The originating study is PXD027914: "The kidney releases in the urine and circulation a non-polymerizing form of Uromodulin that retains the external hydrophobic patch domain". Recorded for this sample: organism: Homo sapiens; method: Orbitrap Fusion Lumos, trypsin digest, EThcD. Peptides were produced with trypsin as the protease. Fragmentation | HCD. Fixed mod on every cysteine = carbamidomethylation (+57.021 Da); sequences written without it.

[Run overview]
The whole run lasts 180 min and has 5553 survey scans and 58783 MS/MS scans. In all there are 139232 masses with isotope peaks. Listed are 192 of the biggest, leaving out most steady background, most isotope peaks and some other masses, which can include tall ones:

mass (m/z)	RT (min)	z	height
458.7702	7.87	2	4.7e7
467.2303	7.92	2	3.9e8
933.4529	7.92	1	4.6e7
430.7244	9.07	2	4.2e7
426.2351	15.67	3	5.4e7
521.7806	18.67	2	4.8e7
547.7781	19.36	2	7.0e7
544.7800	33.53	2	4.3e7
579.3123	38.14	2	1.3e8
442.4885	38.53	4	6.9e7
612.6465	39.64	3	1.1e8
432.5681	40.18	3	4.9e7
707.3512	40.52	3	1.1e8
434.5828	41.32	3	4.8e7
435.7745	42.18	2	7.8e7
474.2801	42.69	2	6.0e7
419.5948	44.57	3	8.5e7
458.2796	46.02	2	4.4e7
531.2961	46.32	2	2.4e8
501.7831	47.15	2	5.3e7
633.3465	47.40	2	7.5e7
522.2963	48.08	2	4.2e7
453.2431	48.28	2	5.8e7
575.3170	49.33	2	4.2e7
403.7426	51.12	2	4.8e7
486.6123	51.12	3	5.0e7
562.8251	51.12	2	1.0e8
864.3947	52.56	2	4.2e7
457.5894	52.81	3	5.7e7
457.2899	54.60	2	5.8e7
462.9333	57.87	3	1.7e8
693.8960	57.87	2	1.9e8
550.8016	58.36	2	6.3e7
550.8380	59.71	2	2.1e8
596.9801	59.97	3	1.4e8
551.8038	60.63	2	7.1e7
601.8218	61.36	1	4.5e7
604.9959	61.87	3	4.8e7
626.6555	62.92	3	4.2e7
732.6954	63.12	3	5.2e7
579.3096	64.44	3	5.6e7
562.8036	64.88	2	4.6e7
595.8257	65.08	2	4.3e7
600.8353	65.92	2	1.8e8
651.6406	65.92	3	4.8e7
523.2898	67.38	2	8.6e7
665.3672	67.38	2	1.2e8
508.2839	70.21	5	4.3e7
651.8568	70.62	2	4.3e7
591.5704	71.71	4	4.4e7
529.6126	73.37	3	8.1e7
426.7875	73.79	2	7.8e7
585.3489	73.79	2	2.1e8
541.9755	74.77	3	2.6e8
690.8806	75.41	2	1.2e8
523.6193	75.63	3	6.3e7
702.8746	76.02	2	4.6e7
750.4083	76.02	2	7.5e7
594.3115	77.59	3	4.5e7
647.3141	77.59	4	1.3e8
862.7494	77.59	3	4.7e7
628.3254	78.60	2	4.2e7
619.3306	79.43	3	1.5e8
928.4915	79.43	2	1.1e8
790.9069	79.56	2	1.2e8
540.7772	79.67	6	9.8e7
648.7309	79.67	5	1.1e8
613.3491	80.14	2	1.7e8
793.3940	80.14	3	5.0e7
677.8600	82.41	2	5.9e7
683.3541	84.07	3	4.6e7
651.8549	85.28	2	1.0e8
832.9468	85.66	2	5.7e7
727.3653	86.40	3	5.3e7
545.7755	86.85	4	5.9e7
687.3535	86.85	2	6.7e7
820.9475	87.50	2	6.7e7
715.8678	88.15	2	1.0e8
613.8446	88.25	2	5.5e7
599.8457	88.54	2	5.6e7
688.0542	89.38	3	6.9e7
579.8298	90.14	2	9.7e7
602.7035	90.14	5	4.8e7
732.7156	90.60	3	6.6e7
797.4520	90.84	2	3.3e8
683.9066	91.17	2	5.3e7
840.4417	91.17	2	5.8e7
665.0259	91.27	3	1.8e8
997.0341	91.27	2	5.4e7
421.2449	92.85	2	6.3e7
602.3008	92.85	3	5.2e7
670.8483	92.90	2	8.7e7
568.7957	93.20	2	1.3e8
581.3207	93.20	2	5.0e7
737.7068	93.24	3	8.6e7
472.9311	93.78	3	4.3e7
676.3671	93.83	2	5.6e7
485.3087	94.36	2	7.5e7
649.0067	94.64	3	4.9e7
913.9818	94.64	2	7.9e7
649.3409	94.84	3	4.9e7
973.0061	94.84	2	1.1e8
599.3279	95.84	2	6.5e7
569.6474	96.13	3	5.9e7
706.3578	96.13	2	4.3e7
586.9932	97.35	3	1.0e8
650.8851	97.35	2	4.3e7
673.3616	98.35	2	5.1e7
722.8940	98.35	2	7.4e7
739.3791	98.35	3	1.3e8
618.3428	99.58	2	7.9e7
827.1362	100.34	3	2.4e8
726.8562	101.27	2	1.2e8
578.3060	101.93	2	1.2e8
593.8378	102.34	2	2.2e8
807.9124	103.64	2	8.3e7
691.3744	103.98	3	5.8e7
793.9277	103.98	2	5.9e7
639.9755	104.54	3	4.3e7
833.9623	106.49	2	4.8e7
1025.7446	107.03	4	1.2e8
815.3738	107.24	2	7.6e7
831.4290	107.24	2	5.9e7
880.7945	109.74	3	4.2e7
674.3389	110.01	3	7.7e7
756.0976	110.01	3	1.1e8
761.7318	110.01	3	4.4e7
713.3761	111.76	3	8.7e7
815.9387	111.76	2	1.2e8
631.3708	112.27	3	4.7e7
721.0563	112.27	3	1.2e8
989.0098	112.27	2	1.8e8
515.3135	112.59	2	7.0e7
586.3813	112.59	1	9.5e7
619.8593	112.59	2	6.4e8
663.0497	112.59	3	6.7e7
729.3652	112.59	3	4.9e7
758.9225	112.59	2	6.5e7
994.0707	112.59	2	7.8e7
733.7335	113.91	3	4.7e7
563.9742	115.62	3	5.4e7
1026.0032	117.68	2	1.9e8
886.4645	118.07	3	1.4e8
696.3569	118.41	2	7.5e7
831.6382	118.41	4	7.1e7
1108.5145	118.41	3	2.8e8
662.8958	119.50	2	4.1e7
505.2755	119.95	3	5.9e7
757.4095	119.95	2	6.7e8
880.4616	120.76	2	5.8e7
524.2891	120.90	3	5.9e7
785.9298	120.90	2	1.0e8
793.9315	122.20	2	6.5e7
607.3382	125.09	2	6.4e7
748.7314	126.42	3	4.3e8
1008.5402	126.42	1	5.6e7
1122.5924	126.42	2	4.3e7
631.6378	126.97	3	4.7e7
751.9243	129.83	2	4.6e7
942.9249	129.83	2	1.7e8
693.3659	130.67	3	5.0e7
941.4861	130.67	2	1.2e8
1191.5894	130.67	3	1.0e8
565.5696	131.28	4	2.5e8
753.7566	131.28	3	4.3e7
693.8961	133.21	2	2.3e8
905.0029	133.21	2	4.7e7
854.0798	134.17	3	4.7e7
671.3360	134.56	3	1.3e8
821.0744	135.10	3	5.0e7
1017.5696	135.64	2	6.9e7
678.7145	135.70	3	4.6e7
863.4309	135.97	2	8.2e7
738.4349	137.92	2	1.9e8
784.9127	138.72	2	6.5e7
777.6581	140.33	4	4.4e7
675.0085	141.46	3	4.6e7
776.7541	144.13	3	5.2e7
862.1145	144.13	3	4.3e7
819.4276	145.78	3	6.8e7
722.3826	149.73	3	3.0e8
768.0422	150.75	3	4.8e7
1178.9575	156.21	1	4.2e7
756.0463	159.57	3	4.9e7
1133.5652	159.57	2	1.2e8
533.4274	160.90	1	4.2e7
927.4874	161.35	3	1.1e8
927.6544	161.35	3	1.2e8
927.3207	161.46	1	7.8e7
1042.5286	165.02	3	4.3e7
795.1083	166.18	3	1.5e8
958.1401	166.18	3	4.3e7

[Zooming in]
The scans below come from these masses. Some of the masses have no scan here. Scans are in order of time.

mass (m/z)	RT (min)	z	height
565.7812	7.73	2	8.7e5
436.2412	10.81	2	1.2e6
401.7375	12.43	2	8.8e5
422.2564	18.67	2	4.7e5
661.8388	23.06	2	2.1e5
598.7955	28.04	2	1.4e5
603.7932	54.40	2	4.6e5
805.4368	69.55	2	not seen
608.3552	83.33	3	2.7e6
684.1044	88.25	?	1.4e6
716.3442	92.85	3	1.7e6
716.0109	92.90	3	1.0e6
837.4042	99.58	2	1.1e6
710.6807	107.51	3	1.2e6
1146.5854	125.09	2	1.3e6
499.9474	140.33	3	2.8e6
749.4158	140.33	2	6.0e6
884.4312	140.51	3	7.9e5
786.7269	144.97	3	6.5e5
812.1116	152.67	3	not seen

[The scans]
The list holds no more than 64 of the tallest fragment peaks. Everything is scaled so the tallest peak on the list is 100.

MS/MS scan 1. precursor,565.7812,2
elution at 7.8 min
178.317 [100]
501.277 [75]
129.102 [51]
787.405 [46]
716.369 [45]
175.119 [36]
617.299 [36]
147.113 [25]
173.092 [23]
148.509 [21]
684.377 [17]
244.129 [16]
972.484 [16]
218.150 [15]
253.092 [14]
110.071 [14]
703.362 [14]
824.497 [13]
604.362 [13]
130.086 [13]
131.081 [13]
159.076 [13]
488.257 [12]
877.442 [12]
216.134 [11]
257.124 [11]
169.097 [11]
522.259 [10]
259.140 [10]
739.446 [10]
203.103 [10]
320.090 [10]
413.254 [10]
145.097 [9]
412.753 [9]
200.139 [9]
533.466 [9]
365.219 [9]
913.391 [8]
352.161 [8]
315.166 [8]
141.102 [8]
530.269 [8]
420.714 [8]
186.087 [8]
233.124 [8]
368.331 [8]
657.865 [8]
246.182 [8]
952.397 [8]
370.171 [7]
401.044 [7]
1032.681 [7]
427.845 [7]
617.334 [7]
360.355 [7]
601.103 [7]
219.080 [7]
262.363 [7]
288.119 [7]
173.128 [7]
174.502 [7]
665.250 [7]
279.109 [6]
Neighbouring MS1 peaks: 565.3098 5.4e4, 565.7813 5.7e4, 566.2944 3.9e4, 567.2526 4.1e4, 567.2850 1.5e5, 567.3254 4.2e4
Labelled peaks: 787.405 -> y7+ | 716.369 -> y6+ | 175.119 -> y1+ | 617.299 -> y5+ | 972.484 -> y9+ | 131.081 -> a2+ | 159.076 -> b2+ | 488.257 -> y4+ | 257.124 -> internal AGQ | 522.259 -> y10++
What it could be: {"SAGQAVEQGQR": "very high"}

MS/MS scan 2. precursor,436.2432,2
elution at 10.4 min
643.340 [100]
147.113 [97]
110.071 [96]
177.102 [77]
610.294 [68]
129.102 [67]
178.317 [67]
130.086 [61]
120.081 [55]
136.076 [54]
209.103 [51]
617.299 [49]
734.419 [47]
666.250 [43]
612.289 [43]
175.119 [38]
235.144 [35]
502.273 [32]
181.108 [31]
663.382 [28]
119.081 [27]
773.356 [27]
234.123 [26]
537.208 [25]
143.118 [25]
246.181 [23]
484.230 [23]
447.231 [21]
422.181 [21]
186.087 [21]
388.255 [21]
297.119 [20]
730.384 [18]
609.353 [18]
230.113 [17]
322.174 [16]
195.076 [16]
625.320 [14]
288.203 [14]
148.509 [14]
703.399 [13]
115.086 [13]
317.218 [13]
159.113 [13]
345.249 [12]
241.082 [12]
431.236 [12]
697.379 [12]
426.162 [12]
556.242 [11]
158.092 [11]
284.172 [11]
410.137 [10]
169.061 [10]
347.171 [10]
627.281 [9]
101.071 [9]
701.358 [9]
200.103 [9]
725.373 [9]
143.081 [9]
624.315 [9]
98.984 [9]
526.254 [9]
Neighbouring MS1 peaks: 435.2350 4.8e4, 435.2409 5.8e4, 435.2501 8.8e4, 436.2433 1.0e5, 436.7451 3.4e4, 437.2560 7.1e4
Labelled peaks: 147.113 -> y1+ | 110.071 -> immonium H | 129.102 -> y1-H2O+ | 130.086 -> y1-NH3+ | 120.081 -> immonium F | 209.103 -> b2+ | 734.419 -> y7+ | 612.289 -> b6+ | 181.108 -> a2+ | 663.382 -> y6+ | 484.230 -> b4+ | 388.255 -> y4+ | 317.218 -> y3+ | 697.379 -> a7+ | 347.171 -> internal AFQ | 101.071 -> immonium Q | 725.373 -> b7+
What it could be: {"HAFQAGIK": "very high"}

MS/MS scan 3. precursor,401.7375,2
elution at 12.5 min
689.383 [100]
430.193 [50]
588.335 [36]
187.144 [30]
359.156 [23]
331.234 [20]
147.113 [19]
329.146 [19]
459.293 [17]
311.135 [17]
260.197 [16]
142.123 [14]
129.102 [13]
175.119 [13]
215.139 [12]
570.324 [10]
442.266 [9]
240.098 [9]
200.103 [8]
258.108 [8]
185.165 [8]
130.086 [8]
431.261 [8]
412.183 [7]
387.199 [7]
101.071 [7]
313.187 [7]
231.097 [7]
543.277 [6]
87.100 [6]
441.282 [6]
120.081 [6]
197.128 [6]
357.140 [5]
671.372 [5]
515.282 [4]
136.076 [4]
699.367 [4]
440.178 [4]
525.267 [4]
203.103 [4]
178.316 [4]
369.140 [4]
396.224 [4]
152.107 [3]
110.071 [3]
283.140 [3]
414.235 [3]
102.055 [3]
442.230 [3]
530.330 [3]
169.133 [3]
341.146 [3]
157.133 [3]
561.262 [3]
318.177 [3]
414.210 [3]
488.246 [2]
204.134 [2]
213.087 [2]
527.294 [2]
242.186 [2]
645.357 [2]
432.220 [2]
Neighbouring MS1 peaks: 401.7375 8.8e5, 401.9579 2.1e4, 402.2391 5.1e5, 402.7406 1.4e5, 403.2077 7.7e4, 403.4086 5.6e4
Labelled peaks: 588.335 -> y5+ | 187.144 -> a2+ | 331.234 -> y3+ | 147.113 -> y1+ | 329.146 -> internal EQA | 459.293 -> y4+ | 311.135 -> internal EQA-H2O | 260.197 -> y2+ | 129.102 -> y1-H2O+ | 215.139 -> b2+ | 570.324 -> y5-H2O+ | 442.266 -> y4-NH3+ | 130.086 -> y1-NH3+ | 101.071 -> immonium Q | 313.187 -> internal QAL | 543.277 -> b5+ | 441.282 -> y4-H2O+ | 197.128 -> b2-H2O+ | 515.282 -> a5+ | 525.267 -> b5-H2O+ | 102.055 -> immonium E | 442.230 -> internal IEQA | 242.186 -> y2-H2O+
What it could be: {"TIEQALK": "low", "TLEQALK": "low"}
I/L variants: identical fragment masses.

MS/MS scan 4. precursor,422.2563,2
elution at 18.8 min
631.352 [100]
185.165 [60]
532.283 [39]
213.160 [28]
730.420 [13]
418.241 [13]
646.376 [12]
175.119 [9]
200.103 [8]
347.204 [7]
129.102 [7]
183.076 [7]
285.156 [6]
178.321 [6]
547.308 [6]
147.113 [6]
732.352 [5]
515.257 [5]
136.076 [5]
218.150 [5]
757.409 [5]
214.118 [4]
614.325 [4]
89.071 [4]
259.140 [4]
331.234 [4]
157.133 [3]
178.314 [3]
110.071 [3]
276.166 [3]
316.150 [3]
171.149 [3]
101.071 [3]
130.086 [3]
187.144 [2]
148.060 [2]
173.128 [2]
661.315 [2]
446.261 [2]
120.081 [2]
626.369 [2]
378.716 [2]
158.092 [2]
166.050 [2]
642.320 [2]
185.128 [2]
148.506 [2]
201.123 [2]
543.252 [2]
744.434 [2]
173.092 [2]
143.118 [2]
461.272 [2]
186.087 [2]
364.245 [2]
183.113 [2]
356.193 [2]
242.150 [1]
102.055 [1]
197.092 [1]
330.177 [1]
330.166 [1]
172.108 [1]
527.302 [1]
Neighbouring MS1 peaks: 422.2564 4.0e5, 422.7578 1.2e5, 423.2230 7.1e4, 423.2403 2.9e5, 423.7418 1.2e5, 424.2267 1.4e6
Labelled peaks: 631.352 -> y6+ | 185.165 -> a2+ | 532.283 -> y5+ | 213.160 -> b2+ | 730.420 -> y7+ | 418.241 -> y4+ | 175.119 -> y1+ | 347.204 -> y3+ | 285.156 -> internal VNA | 515.257 -> y5-NH3+ | 214.118 -> internal VN | 614.325 -> y6-NH3+ | 259.140 -> y2-NH3+ | 276.166 -> y2+ | 158.092 -> y1-NH3+ | 173.092 -> internal AT | 186.087 -> internal NA | 356.193 -> internal VNAA | 330.177 -> y3-NH3+
What it could be: {"LVVNAATR": "very high"}

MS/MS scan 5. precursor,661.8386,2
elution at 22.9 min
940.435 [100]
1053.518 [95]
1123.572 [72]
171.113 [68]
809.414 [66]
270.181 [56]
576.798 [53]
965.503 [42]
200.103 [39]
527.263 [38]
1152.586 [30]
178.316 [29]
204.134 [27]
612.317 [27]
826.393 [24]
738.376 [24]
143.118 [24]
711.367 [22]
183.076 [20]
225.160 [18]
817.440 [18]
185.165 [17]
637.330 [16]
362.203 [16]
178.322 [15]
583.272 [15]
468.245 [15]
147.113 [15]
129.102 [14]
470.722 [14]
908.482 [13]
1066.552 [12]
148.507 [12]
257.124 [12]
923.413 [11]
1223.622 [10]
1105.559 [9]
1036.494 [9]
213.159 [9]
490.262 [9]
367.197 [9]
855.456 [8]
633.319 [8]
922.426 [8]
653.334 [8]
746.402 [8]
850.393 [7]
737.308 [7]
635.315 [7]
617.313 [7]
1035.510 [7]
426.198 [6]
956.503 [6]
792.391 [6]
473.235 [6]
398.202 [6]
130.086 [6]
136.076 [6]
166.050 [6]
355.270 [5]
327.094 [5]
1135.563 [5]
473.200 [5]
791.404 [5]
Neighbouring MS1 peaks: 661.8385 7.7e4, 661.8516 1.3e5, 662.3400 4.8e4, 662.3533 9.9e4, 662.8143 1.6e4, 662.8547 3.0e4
Labelled peaks: 1123.572 -> y11+ | 809.414 -> y7+ | 965.503 -> y9+ | 200.103 -> b2+ | 738.376 -> y6+ | 183.076 -> b2-NH3+ | 637.330 -> y5+ | 362.203 -> y3+ | 147.113 -> y1+ | 129.102 -> y1-H2O+ | 908.482 -> y8+ | 1066.552 -> y10+ | 257.124 -> b3+ | 1105.559 -> y11-H2O+ | 490.262 -> y4+ | 617.313 -> y12-H2O++ | 792.391 -> y7-NH3+ | 473.235 -> y4-NH3+ | 130.086 -> y1-NH3+ | 791.404 -> y7-H2O+
What it could be: {"AQGTGVATFQSQK": "very high"}
Probable second peptide in the scan: VAVINDKDTYGK (2+, m/z 661.85): 171.113 -> b2+ | 204.134 -> y2+ | 270.181 -> b3+ | 367.197 -> y3+ | 468.245 -> y4+ | 583.272 -> y5+ | 711.367 -> y6+ | 826.393 -> y7+ | 855.456 -> b8+ | 940.435 -> y8+ | 956.503 -> b9+ | 1053.518 -> y9+ | 1152.586 -> y10+ | 1223.622 -> y11+

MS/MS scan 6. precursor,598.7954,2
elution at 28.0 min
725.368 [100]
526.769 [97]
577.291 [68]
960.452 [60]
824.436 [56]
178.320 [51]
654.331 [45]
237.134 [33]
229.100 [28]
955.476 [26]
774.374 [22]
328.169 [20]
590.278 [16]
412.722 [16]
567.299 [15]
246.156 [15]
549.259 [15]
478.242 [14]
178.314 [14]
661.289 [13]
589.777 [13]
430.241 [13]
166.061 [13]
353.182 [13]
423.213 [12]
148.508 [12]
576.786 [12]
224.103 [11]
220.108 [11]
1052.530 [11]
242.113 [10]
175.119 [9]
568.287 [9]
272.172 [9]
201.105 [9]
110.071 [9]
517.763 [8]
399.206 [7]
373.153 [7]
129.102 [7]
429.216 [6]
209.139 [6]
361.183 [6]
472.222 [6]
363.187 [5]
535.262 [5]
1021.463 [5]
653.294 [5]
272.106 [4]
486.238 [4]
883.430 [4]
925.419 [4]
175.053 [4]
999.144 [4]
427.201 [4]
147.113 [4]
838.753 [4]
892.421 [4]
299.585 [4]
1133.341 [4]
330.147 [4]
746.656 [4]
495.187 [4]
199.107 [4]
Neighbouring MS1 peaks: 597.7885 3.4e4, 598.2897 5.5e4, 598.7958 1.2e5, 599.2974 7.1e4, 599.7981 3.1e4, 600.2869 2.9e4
Labelled peaks: 960.452 -> y8+ | 237.134 -> b2+ | 774.374 -> y7+ | 590.278 -> parent-NH3++ | 246.156 -> y2+ | 549.259 -> y9++ | 661.289 -> y6+ | 423.213 -> b3+ | 175.119 -> y1+ | 110.071 -> immonium H | 209.139 -> a2+ | 361.183 -> y3+
What it could be: {"VHWLANDDAR": "high"}

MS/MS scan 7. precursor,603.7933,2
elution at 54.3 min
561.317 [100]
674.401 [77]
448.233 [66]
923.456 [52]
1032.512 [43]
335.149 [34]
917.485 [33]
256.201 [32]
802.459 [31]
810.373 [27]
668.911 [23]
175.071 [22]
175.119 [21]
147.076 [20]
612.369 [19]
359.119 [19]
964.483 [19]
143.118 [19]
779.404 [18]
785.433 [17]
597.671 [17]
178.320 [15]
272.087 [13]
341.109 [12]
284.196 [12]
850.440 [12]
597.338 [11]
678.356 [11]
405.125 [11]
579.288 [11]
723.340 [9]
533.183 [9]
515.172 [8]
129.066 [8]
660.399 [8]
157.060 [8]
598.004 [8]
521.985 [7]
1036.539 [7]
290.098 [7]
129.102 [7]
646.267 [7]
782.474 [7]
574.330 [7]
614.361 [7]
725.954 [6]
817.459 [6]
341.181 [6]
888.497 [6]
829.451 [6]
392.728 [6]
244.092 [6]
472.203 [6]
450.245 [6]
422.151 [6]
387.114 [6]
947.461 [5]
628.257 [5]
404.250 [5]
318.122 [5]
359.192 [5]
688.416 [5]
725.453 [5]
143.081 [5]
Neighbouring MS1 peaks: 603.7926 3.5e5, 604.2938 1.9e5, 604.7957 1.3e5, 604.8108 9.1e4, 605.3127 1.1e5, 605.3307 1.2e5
Labelled peaks: 561.317 -> y4+ | 674.401 -> y5+ | 448.233 -> y3+ | 1032.512 -> y8+ | 335.149 -> y2+ | 917.485 -> y7+ | 802.459 -> y6+ | 175.071 -> b2+ | 175.119 -> y1+ | 147.076 -> a2+ | 359.119 -> internal DDQ | 785.433 -> y6-NH3+ | 272.087 -> b3-H2O+ | 405.125 -> b4+ | 533.183 -> b5+ | 515.172 -> b5-H2O+ | 157.060 -> b2-H2O+ | 290.098 -> b3+ | 646.267 -> b6+ | 244.092 -> internal DQ | 472.203 -> internal DDQL | 450.245 -> y7-H2O++ | 387.114 -> b4-H2O+ | 628.257 -> b6-H2O+ | 318.122 -> y2-NH3+
What it could be: {"SSDDQLLLCR": "very high"}

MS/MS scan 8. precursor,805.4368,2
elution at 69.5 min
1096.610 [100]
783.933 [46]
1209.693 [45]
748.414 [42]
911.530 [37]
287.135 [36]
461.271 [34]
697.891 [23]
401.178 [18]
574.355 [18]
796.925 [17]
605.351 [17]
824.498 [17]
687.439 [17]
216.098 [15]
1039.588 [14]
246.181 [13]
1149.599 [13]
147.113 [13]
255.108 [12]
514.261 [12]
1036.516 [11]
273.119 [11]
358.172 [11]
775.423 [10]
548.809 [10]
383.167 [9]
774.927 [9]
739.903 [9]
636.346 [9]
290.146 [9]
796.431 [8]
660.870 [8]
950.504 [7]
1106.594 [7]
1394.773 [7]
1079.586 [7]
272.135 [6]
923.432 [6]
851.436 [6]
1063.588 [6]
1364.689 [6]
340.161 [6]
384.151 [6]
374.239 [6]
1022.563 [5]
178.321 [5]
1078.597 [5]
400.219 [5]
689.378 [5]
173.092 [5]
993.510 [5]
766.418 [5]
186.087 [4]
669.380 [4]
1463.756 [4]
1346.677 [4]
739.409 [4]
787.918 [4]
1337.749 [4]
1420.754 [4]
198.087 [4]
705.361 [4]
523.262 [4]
Labelled peaks: 1096.610 -> y10+ | 1209.693 -> y11+ | 748.414 -> y14++ | 911.530 -> y8+ | 287.135 -> internal TGQ | 461.271 -> y4+ | 697.891 -> y13++ | 401.178 -> b4+ | 574.355 -> y5+ | 796.925 -> parent-NH3++ | 605.351 -> y11++ | 824.498 -> y7+ | 687.439 -> y6+ | 216.098 -> b2+ | 1039.588 -> y9+ | 246.181 -> y2+ | 1149.599 -> b11+ | 147.113 -> y1+ | 255.108 -> b3-H2O+ | 514.261 -> b5+ | 1036.516 -> b10+ | 273.119 -> b3+ | 548.809 -> y10++ | 383.167 -> b4-H2O+ | 739.903 -> y14-NH3++ | 796.431 -> parent-H2O++ | 660.870 -> y12-NH3++ | 1394.773 -> y13+ | 1079.586 -> y10-NH3+ | 923.432 -> b9+ | 1364.689 -> b13+ | 384.151 -> b4-NH3+ | 374.239 -> y3+ | 1022.563 -> y9-NH3+ | 1078.597 -> y10-H2O+ | 400.219 -> internal TGQL | 689.378 -> y13-NH3++ | 186.087 -> internal GQ | 669.380 -> y12++ | 1463.756 -> b14+ | 1346.677 -> b13-H2O+ | 739.409 -> y14-H2O++ | 1337.749 -> y12+ | 198.087 -> b2-H2O+
What it could be: {"(+43.01)-ATGQLGQSHLLSQVK": "low"}

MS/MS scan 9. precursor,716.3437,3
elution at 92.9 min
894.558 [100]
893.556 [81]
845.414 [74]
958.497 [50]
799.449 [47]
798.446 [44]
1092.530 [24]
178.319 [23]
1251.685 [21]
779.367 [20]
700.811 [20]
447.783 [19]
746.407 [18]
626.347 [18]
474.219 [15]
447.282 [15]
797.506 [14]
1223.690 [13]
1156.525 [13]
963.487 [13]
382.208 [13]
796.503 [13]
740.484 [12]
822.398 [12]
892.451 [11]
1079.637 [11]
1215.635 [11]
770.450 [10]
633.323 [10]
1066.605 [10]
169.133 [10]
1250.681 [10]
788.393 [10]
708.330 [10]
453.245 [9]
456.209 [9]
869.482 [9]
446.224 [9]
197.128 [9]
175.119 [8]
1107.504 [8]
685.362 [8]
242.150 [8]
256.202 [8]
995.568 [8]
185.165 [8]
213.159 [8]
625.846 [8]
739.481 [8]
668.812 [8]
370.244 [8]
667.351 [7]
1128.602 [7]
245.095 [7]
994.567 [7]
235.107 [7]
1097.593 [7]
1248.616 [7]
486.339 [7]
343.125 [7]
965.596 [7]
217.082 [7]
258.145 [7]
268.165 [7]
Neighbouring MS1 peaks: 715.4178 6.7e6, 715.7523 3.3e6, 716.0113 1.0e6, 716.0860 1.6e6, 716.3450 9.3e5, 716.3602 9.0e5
Labelled peaks: 700.811 -> y12++ | 746.407 -> b6+ | 1156.525 -> y10+ | 822.398 -> y7+ | 633.323 -> b5+ | 668.812 -> y12-CH4SO++
What it could be: {"FKDEIIPM(+15.99)NGYDENGFLK via the M+1 peak": "low"}

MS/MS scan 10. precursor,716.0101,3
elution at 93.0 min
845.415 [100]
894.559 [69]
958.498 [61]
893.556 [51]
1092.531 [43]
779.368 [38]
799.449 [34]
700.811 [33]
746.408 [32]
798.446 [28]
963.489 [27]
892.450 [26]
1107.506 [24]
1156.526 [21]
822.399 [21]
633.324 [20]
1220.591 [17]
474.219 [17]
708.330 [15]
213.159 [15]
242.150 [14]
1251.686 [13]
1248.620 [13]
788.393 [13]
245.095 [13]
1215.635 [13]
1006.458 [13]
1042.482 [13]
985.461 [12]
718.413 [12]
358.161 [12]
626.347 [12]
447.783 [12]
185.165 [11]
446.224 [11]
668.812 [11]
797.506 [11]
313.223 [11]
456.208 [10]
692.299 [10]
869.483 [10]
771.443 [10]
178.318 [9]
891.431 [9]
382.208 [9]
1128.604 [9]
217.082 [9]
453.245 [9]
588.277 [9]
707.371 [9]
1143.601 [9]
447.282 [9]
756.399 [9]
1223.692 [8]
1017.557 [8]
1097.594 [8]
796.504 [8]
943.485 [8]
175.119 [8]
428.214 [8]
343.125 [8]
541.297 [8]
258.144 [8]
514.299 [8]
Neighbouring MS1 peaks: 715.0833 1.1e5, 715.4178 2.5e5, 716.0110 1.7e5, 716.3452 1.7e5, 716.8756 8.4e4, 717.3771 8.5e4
Labelled peaks: 700.811 -> y12++ | 746.408 -> b6+ | 1156.526 -> y10+ | 822.399 -> y7+ | 633.324 -> b5+ | 1042.482 -> y9+ | 985.461 -> y8+ | 718.413 -> a6+ | 668.812 -> y12-CH4SO++ | 692.299 -> y12-NH3++ | 707.371 -> y6+
What it could be: {"FKDEIIPM(+15.99)NGYDENGFLK": "high"}
Probable second peptide in the scan: LAGVEAIAAEGFER (2+, m/z 716.88): 175.119 -> y1+ | 242.150 -> b3+ | 541.297 -> b6+ | 708.330 -> y6+ | 779.368 -> y7+ | 892.450 -> y8+ | 963.489 -> y9+ | 1092.531 -> y10+ | 1248.620 -> y12+

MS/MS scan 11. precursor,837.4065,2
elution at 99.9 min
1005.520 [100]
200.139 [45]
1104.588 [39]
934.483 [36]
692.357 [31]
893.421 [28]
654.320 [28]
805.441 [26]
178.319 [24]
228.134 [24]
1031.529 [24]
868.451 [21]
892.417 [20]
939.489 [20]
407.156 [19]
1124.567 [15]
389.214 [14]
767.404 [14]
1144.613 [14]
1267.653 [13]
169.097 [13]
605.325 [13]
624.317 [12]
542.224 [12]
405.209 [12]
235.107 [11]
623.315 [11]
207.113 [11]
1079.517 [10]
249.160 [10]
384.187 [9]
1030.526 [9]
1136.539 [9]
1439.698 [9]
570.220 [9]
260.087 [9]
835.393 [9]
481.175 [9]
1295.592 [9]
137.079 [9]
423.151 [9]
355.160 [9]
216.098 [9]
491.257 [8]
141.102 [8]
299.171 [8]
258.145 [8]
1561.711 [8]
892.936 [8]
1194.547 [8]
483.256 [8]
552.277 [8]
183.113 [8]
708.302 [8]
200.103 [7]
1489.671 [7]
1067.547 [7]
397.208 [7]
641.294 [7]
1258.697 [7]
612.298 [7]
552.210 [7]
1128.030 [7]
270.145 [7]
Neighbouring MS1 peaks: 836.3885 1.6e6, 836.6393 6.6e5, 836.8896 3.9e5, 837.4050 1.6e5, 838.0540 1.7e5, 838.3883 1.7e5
Labelled peaks: 1005.520 -> y10+ | 1104.588 -> y11+ | 934.483 -> y9+ | 692.357 -> y7+ | 805.441 -> y8+ | 407.156 -> b4+ | 1267.653 -> y12+ | 605.325 -> y6+ | 542.224 -> a5+ | 405.209 -> y4+ | 235.107 -> b2+ | 207.113 -> a2+ | 1439.698 -> y14+ | 570.220 -> b5+ | 260.087 -> internal SGD | 423.151 -> internal SGDY | 552.210 -> b5-H2O+
What it could be: {"FSGDYVAELSSLNGSK": "very high"}
Probable second peptide in the scan: YLTGGDDSFGPNYGQATIYTNTR (3+, m/z 837.72): 491.257 -> y4+ | 654.320 -> y5+ | 767.404 -> y6+ | 868.451 -> y7+ | 939.489 -> y8+ | 1067.547 -> y9+ | 1124.567 -> y10+

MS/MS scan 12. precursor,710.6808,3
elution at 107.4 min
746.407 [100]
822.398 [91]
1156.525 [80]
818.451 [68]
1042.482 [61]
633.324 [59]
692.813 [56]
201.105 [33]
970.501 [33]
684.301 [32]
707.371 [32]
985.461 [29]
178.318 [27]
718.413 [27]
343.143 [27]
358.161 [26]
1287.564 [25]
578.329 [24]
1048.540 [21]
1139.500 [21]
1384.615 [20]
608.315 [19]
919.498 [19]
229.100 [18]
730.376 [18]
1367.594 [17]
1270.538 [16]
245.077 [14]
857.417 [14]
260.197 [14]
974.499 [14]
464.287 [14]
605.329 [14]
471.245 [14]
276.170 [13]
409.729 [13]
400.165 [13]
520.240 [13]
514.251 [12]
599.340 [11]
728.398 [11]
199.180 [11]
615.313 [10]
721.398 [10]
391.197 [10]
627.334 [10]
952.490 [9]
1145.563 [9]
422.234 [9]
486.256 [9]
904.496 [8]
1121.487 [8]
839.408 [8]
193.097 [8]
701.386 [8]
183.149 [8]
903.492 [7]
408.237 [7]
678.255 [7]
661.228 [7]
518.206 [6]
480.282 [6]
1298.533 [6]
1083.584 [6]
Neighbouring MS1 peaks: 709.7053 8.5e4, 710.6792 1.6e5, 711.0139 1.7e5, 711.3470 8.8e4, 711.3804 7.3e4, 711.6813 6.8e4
Relative to scan 10, this peptide measures about 15.99 Da lighter. Shared peaks include that scan's b5+, b6+, y6+, y7+, y8+, y9+ and y10+. Shifted by that mass, divided by the ion's charge: that scan's y12++ to 692.813.
Labelled peaks: 746.407 -> b6+ | 822.398 -> y7+ | 1156.525 -> y10+ | 1042.482 -> y9+ | 633.324 -> b5+ | 692.813 -> y12++ | 201.105 -> internal PM-CO | 684.301 -> y12-NH3++ | 707.371 -> y6+ | 985.461 -> y8+ | 718.413 -> a6+ | 343.143 -> internal PMN | 358.161 -> internal DEI | 1287.564 -> y11+ | 578.329 -> y5+ | 1139.500 -> y10-NH3+ | 1384.615 -> y12+ | 229.100 -> internal PM | 1367.594 -> y12-NH3+ | 1270.538 -> y11-NH3+ | 245.077 -> internal DE | 260.197 -> y2+ | 974.499 -> b8+ | 464.287 -> y4+ | 605.329 -> a5+ | 471.245 -> internal DEII | 276.170 -> b2+ | 400.165 -> internal PMNG | 520.240 -> b4+ | 728.398 -> b6-H2O+ | 615.313 -> b5-H2O+ | 391.197 -> b3+ | 1145.563 -> b10+ | 422.234 -> b7++ | 486.256 -> internal KDEI | 678.255 -> internal PMNGYD
What it could be: {"FKDEIIPMNGYDENGFLK": "very high"}
Probable second peptide in the scan: GLMAKPDGSIIETPITANFR (3+, m/z 711.05): 608.315 -> y5+ | 721.398 -> y6+ | 818.451 -> y7+ | 857.417 -> b9+ | 919.498 -> y8+ | 970.501 -> b10+ | 1048.540 -> y9+ | 1083.584 -> b11+

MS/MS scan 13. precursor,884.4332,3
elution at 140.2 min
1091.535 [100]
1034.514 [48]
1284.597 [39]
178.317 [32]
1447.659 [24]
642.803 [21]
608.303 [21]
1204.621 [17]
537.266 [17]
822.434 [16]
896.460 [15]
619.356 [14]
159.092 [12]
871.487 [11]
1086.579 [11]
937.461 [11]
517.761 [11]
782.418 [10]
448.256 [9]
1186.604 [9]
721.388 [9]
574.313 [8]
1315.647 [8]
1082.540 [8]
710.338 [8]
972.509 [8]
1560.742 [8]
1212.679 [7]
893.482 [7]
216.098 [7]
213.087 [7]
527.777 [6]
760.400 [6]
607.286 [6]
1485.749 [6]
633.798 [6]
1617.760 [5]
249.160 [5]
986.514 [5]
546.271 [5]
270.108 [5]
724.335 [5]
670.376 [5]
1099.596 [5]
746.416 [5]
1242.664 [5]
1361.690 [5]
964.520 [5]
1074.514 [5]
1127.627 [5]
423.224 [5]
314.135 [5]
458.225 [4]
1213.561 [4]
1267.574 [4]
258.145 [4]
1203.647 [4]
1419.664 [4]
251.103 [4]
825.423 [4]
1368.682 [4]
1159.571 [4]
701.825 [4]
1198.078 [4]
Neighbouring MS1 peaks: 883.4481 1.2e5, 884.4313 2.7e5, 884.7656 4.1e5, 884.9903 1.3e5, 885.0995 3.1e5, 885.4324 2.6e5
Labelled peaks: 1091.535 -> y10+ | 1034.514 -> y9+ | 1284.597 -> b11+ | 1447.659 -> b12+ | 642.803 -> b11++ | 608.303 -> y5+ | 1204.621 -> y11+ | 537.266 -> y4+ | 822.434 -> y7+ | 896.460 -> b8+ | 619.356 -> b6+ | 159.092 -> immonium W | 937.461 -> y8+ | 517.761 -> y9++ | 782.418 -> b7+ | 1186.604 -> y11-H2O+ | 721.388 -> y6+ | 1082.540 -> b9+ | 1560.742 -> b13+ | 213.087 -> internal PD | 633.798 -> b11-H2O++ | 1617.760 -> b14+ | 546.271 -> y10++ | 270.108 -> internal GPD | 724.335 -> b12++ | 1074.514 -> y10-NH3+ | 423.224 -> y3+ | 314.135 -> internal PDT | 1267.574 -> b11-NH3+ | 258.145 -> y2-H2O+ | 1419.664 -> a12+
What it could be: {"APTVHIYNWSDYIGPDTLANFEK": "very high"}

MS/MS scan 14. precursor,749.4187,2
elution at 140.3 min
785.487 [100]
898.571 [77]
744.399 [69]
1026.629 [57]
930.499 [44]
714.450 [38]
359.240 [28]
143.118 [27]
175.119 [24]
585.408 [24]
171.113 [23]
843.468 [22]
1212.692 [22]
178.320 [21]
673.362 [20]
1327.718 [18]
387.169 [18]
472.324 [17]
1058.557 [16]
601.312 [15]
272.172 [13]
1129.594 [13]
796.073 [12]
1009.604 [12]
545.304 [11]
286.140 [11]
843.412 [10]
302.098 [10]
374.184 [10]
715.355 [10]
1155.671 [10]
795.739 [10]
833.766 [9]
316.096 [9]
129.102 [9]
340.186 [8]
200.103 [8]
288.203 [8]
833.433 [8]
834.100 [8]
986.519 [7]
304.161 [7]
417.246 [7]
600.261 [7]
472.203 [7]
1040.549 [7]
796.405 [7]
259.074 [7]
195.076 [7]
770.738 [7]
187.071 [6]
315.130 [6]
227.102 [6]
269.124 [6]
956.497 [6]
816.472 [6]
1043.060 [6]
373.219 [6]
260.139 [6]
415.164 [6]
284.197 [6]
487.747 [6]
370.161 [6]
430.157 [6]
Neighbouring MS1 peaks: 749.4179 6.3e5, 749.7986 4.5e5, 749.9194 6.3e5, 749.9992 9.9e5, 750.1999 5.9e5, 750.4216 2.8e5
Labelled peaks: 785.487 -> y7+ | 898.571 -> y8+ | 1026.629 -> y9+ | 714.450 -> y6+ | 359.240 -> y3+ | 143.118 -> a2+ | 175.119 -> y1+ | 585.408 -> y5+ | 171.113 -> b2+ | 1212.692 -> y11+ | 1327.718 -> y12+ | 472.324 -> y4+ | 1009.604 -> y9-NH3+ | 286.140 -> b3+ | 302.098 -> internal DGE | 1155.671 -> y10+ | 288.203 -> y2+ | 600.261 -> b6+ | 472.203 -> b5+ | 187.071 -> internal GE | 315.130 -> internal GEQ | 430.157 -> internal DGEQ
What it could be: {"GLDGEQLAELIALR": "very high"}
Probable second peptide in the scan: AVIVATQMMESMIQNPMPTR (3+, m/z 750.04): 284.197 -> b3+ | 373.219 -> y3+ | 601.312 -> y5+ | 715.355 -> y6+ | 843.412 -> y7+ | 956.497 -> y8+

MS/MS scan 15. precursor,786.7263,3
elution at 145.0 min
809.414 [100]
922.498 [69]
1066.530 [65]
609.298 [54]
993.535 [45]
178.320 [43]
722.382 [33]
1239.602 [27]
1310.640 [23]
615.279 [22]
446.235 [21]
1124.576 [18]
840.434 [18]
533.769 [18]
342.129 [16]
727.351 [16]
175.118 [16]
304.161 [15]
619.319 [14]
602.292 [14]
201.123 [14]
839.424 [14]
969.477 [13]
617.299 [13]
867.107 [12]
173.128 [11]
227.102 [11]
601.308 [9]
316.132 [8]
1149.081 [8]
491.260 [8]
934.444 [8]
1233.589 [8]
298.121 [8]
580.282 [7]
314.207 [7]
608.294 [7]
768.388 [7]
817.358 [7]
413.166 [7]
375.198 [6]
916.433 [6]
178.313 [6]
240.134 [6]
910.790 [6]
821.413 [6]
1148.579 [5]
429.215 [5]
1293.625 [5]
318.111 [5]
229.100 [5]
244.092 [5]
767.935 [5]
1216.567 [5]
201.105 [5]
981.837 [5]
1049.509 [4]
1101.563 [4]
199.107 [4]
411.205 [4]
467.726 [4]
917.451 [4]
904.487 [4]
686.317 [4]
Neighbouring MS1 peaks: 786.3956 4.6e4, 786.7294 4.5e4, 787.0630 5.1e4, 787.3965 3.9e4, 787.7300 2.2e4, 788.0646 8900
Labelled peaks: 1066.530 -> y8+ | 840.434 -> y6+ | 533.769 -> y8++ | 727.351 -> y5+ | 175.118 -> y1+ | 201.123 -> b2+ | 839.424 -> b9+ | 969.477 -> y7+ | 173.128 -> a2+ | 580.282 -> y4+ | 768.388 -> b8+ | 821.413 -> b9-H2O+ | 1049.509 -> y8-NH3+
What it could be: {"ISDQGPGIAPQDLPELFNQYR": "high"}
Probable second peptide in the scan: QKQYAPMSIADMALSLYAAER (3+, m/z 786.39): 304.161 -> y2+ | 375.198 -> y3+ | 446.235 -> y4+ | 609.298 -> y5+ | 619.319 -> b5+ | 722.382 -> y6+ | 809.414 -> y7+ | 922.498 -> y8+ | 934.444 -> b8+ | 993.535 -> y9+ | 1124.576 -> y10+ | 1233.589 -> b11+ | 1239.602 -> y11+ | 1310.640 -> y12+

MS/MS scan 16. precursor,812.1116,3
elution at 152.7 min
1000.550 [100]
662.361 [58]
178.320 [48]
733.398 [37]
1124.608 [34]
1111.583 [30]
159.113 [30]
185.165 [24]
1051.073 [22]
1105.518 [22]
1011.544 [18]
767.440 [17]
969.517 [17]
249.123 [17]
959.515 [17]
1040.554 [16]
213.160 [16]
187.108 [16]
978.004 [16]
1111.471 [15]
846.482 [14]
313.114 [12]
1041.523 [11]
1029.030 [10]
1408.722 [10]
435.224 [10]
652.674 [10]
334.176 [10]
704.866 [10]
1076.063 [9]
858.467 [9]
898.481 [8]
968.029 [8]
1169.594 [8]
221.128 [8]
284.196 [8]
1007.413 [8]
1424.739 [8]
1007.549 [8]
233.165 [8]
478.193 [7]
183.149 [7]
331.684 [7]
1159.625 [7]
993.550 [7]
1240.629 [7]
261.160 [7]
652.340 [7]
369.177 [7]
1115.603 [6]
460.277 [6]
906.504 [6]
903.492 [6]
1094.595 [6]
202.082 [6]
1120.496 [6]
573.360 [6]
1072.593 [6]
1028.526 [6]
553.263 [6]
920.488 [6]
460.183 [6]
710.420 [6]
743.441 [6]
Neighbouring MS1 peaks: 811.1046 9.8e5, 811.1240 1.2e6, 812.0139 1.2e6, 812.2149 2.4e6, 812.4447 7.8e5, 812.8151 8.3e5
Labelled peaks: 1000.550 -> y18++ | 662.361 -> y6+ | 733.398 -> y7+ | 1124.608 -> y20++ | 159.113 -> a2+ | 1051.073 -> y19++ | 249.123 -> internal FT | 187.108 -> b2+ | 846.482 -> y8+ | 435.224 -> b4+ | 334.176 -> b3+ | 221.128 -> internal FT-CO | 1424.739 -> b13-NH3+ | 233.165 -> internal FL-CO | 331.684 -> y6++ | 993.550 -> y9+ | 261.160 -> internal FL | 1115.603 -> y20-H2O++ | 1094.595 -> y10+
What it could be: {"SVFTPLARPELETFLAPYGLGR": "high"}

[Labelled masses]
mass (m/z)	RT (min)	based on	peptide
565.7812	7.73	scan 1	SAGQAVEQGQR
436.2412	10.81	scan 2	HAFQAGIK
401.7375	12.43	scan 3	TIEQALK (I or L uncertain)
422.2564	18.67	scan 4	LVVNAATR
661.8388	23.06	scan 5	AQGTGVATFQSQK
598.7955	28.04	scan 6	VHWLANDDAR
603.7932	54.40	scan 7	SSDDQLLLCR
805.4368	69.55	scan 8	(+43.01)-ATGQLGQSHLLSQVK (uncertain)
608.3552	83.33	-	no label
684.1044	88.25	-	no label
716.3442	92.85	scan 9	FKDEIIPM(+15.99)NGYDENGFLK via the M+1 peak (uncertain)
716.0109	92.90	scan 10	FKDEIIPM(+15.99)NGYDENGFLK
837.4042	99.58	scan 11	FSGDYVAELSSLNGSK
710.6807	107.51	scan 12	FKDEIIPMNGYDENGFLK
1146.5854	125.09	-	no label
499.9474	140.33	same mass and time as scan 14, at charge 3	GLDGEQLAELIALR
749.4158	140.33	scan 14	GLDGEQLAELIALR
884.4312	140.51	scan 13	APTVHIYNWSDYIGPDTLANFEK
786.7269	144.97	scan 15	ISDQGPGIAPQDLPELFNQYR
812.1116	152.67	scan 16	SVFTPLARPELETFLAPYGLGR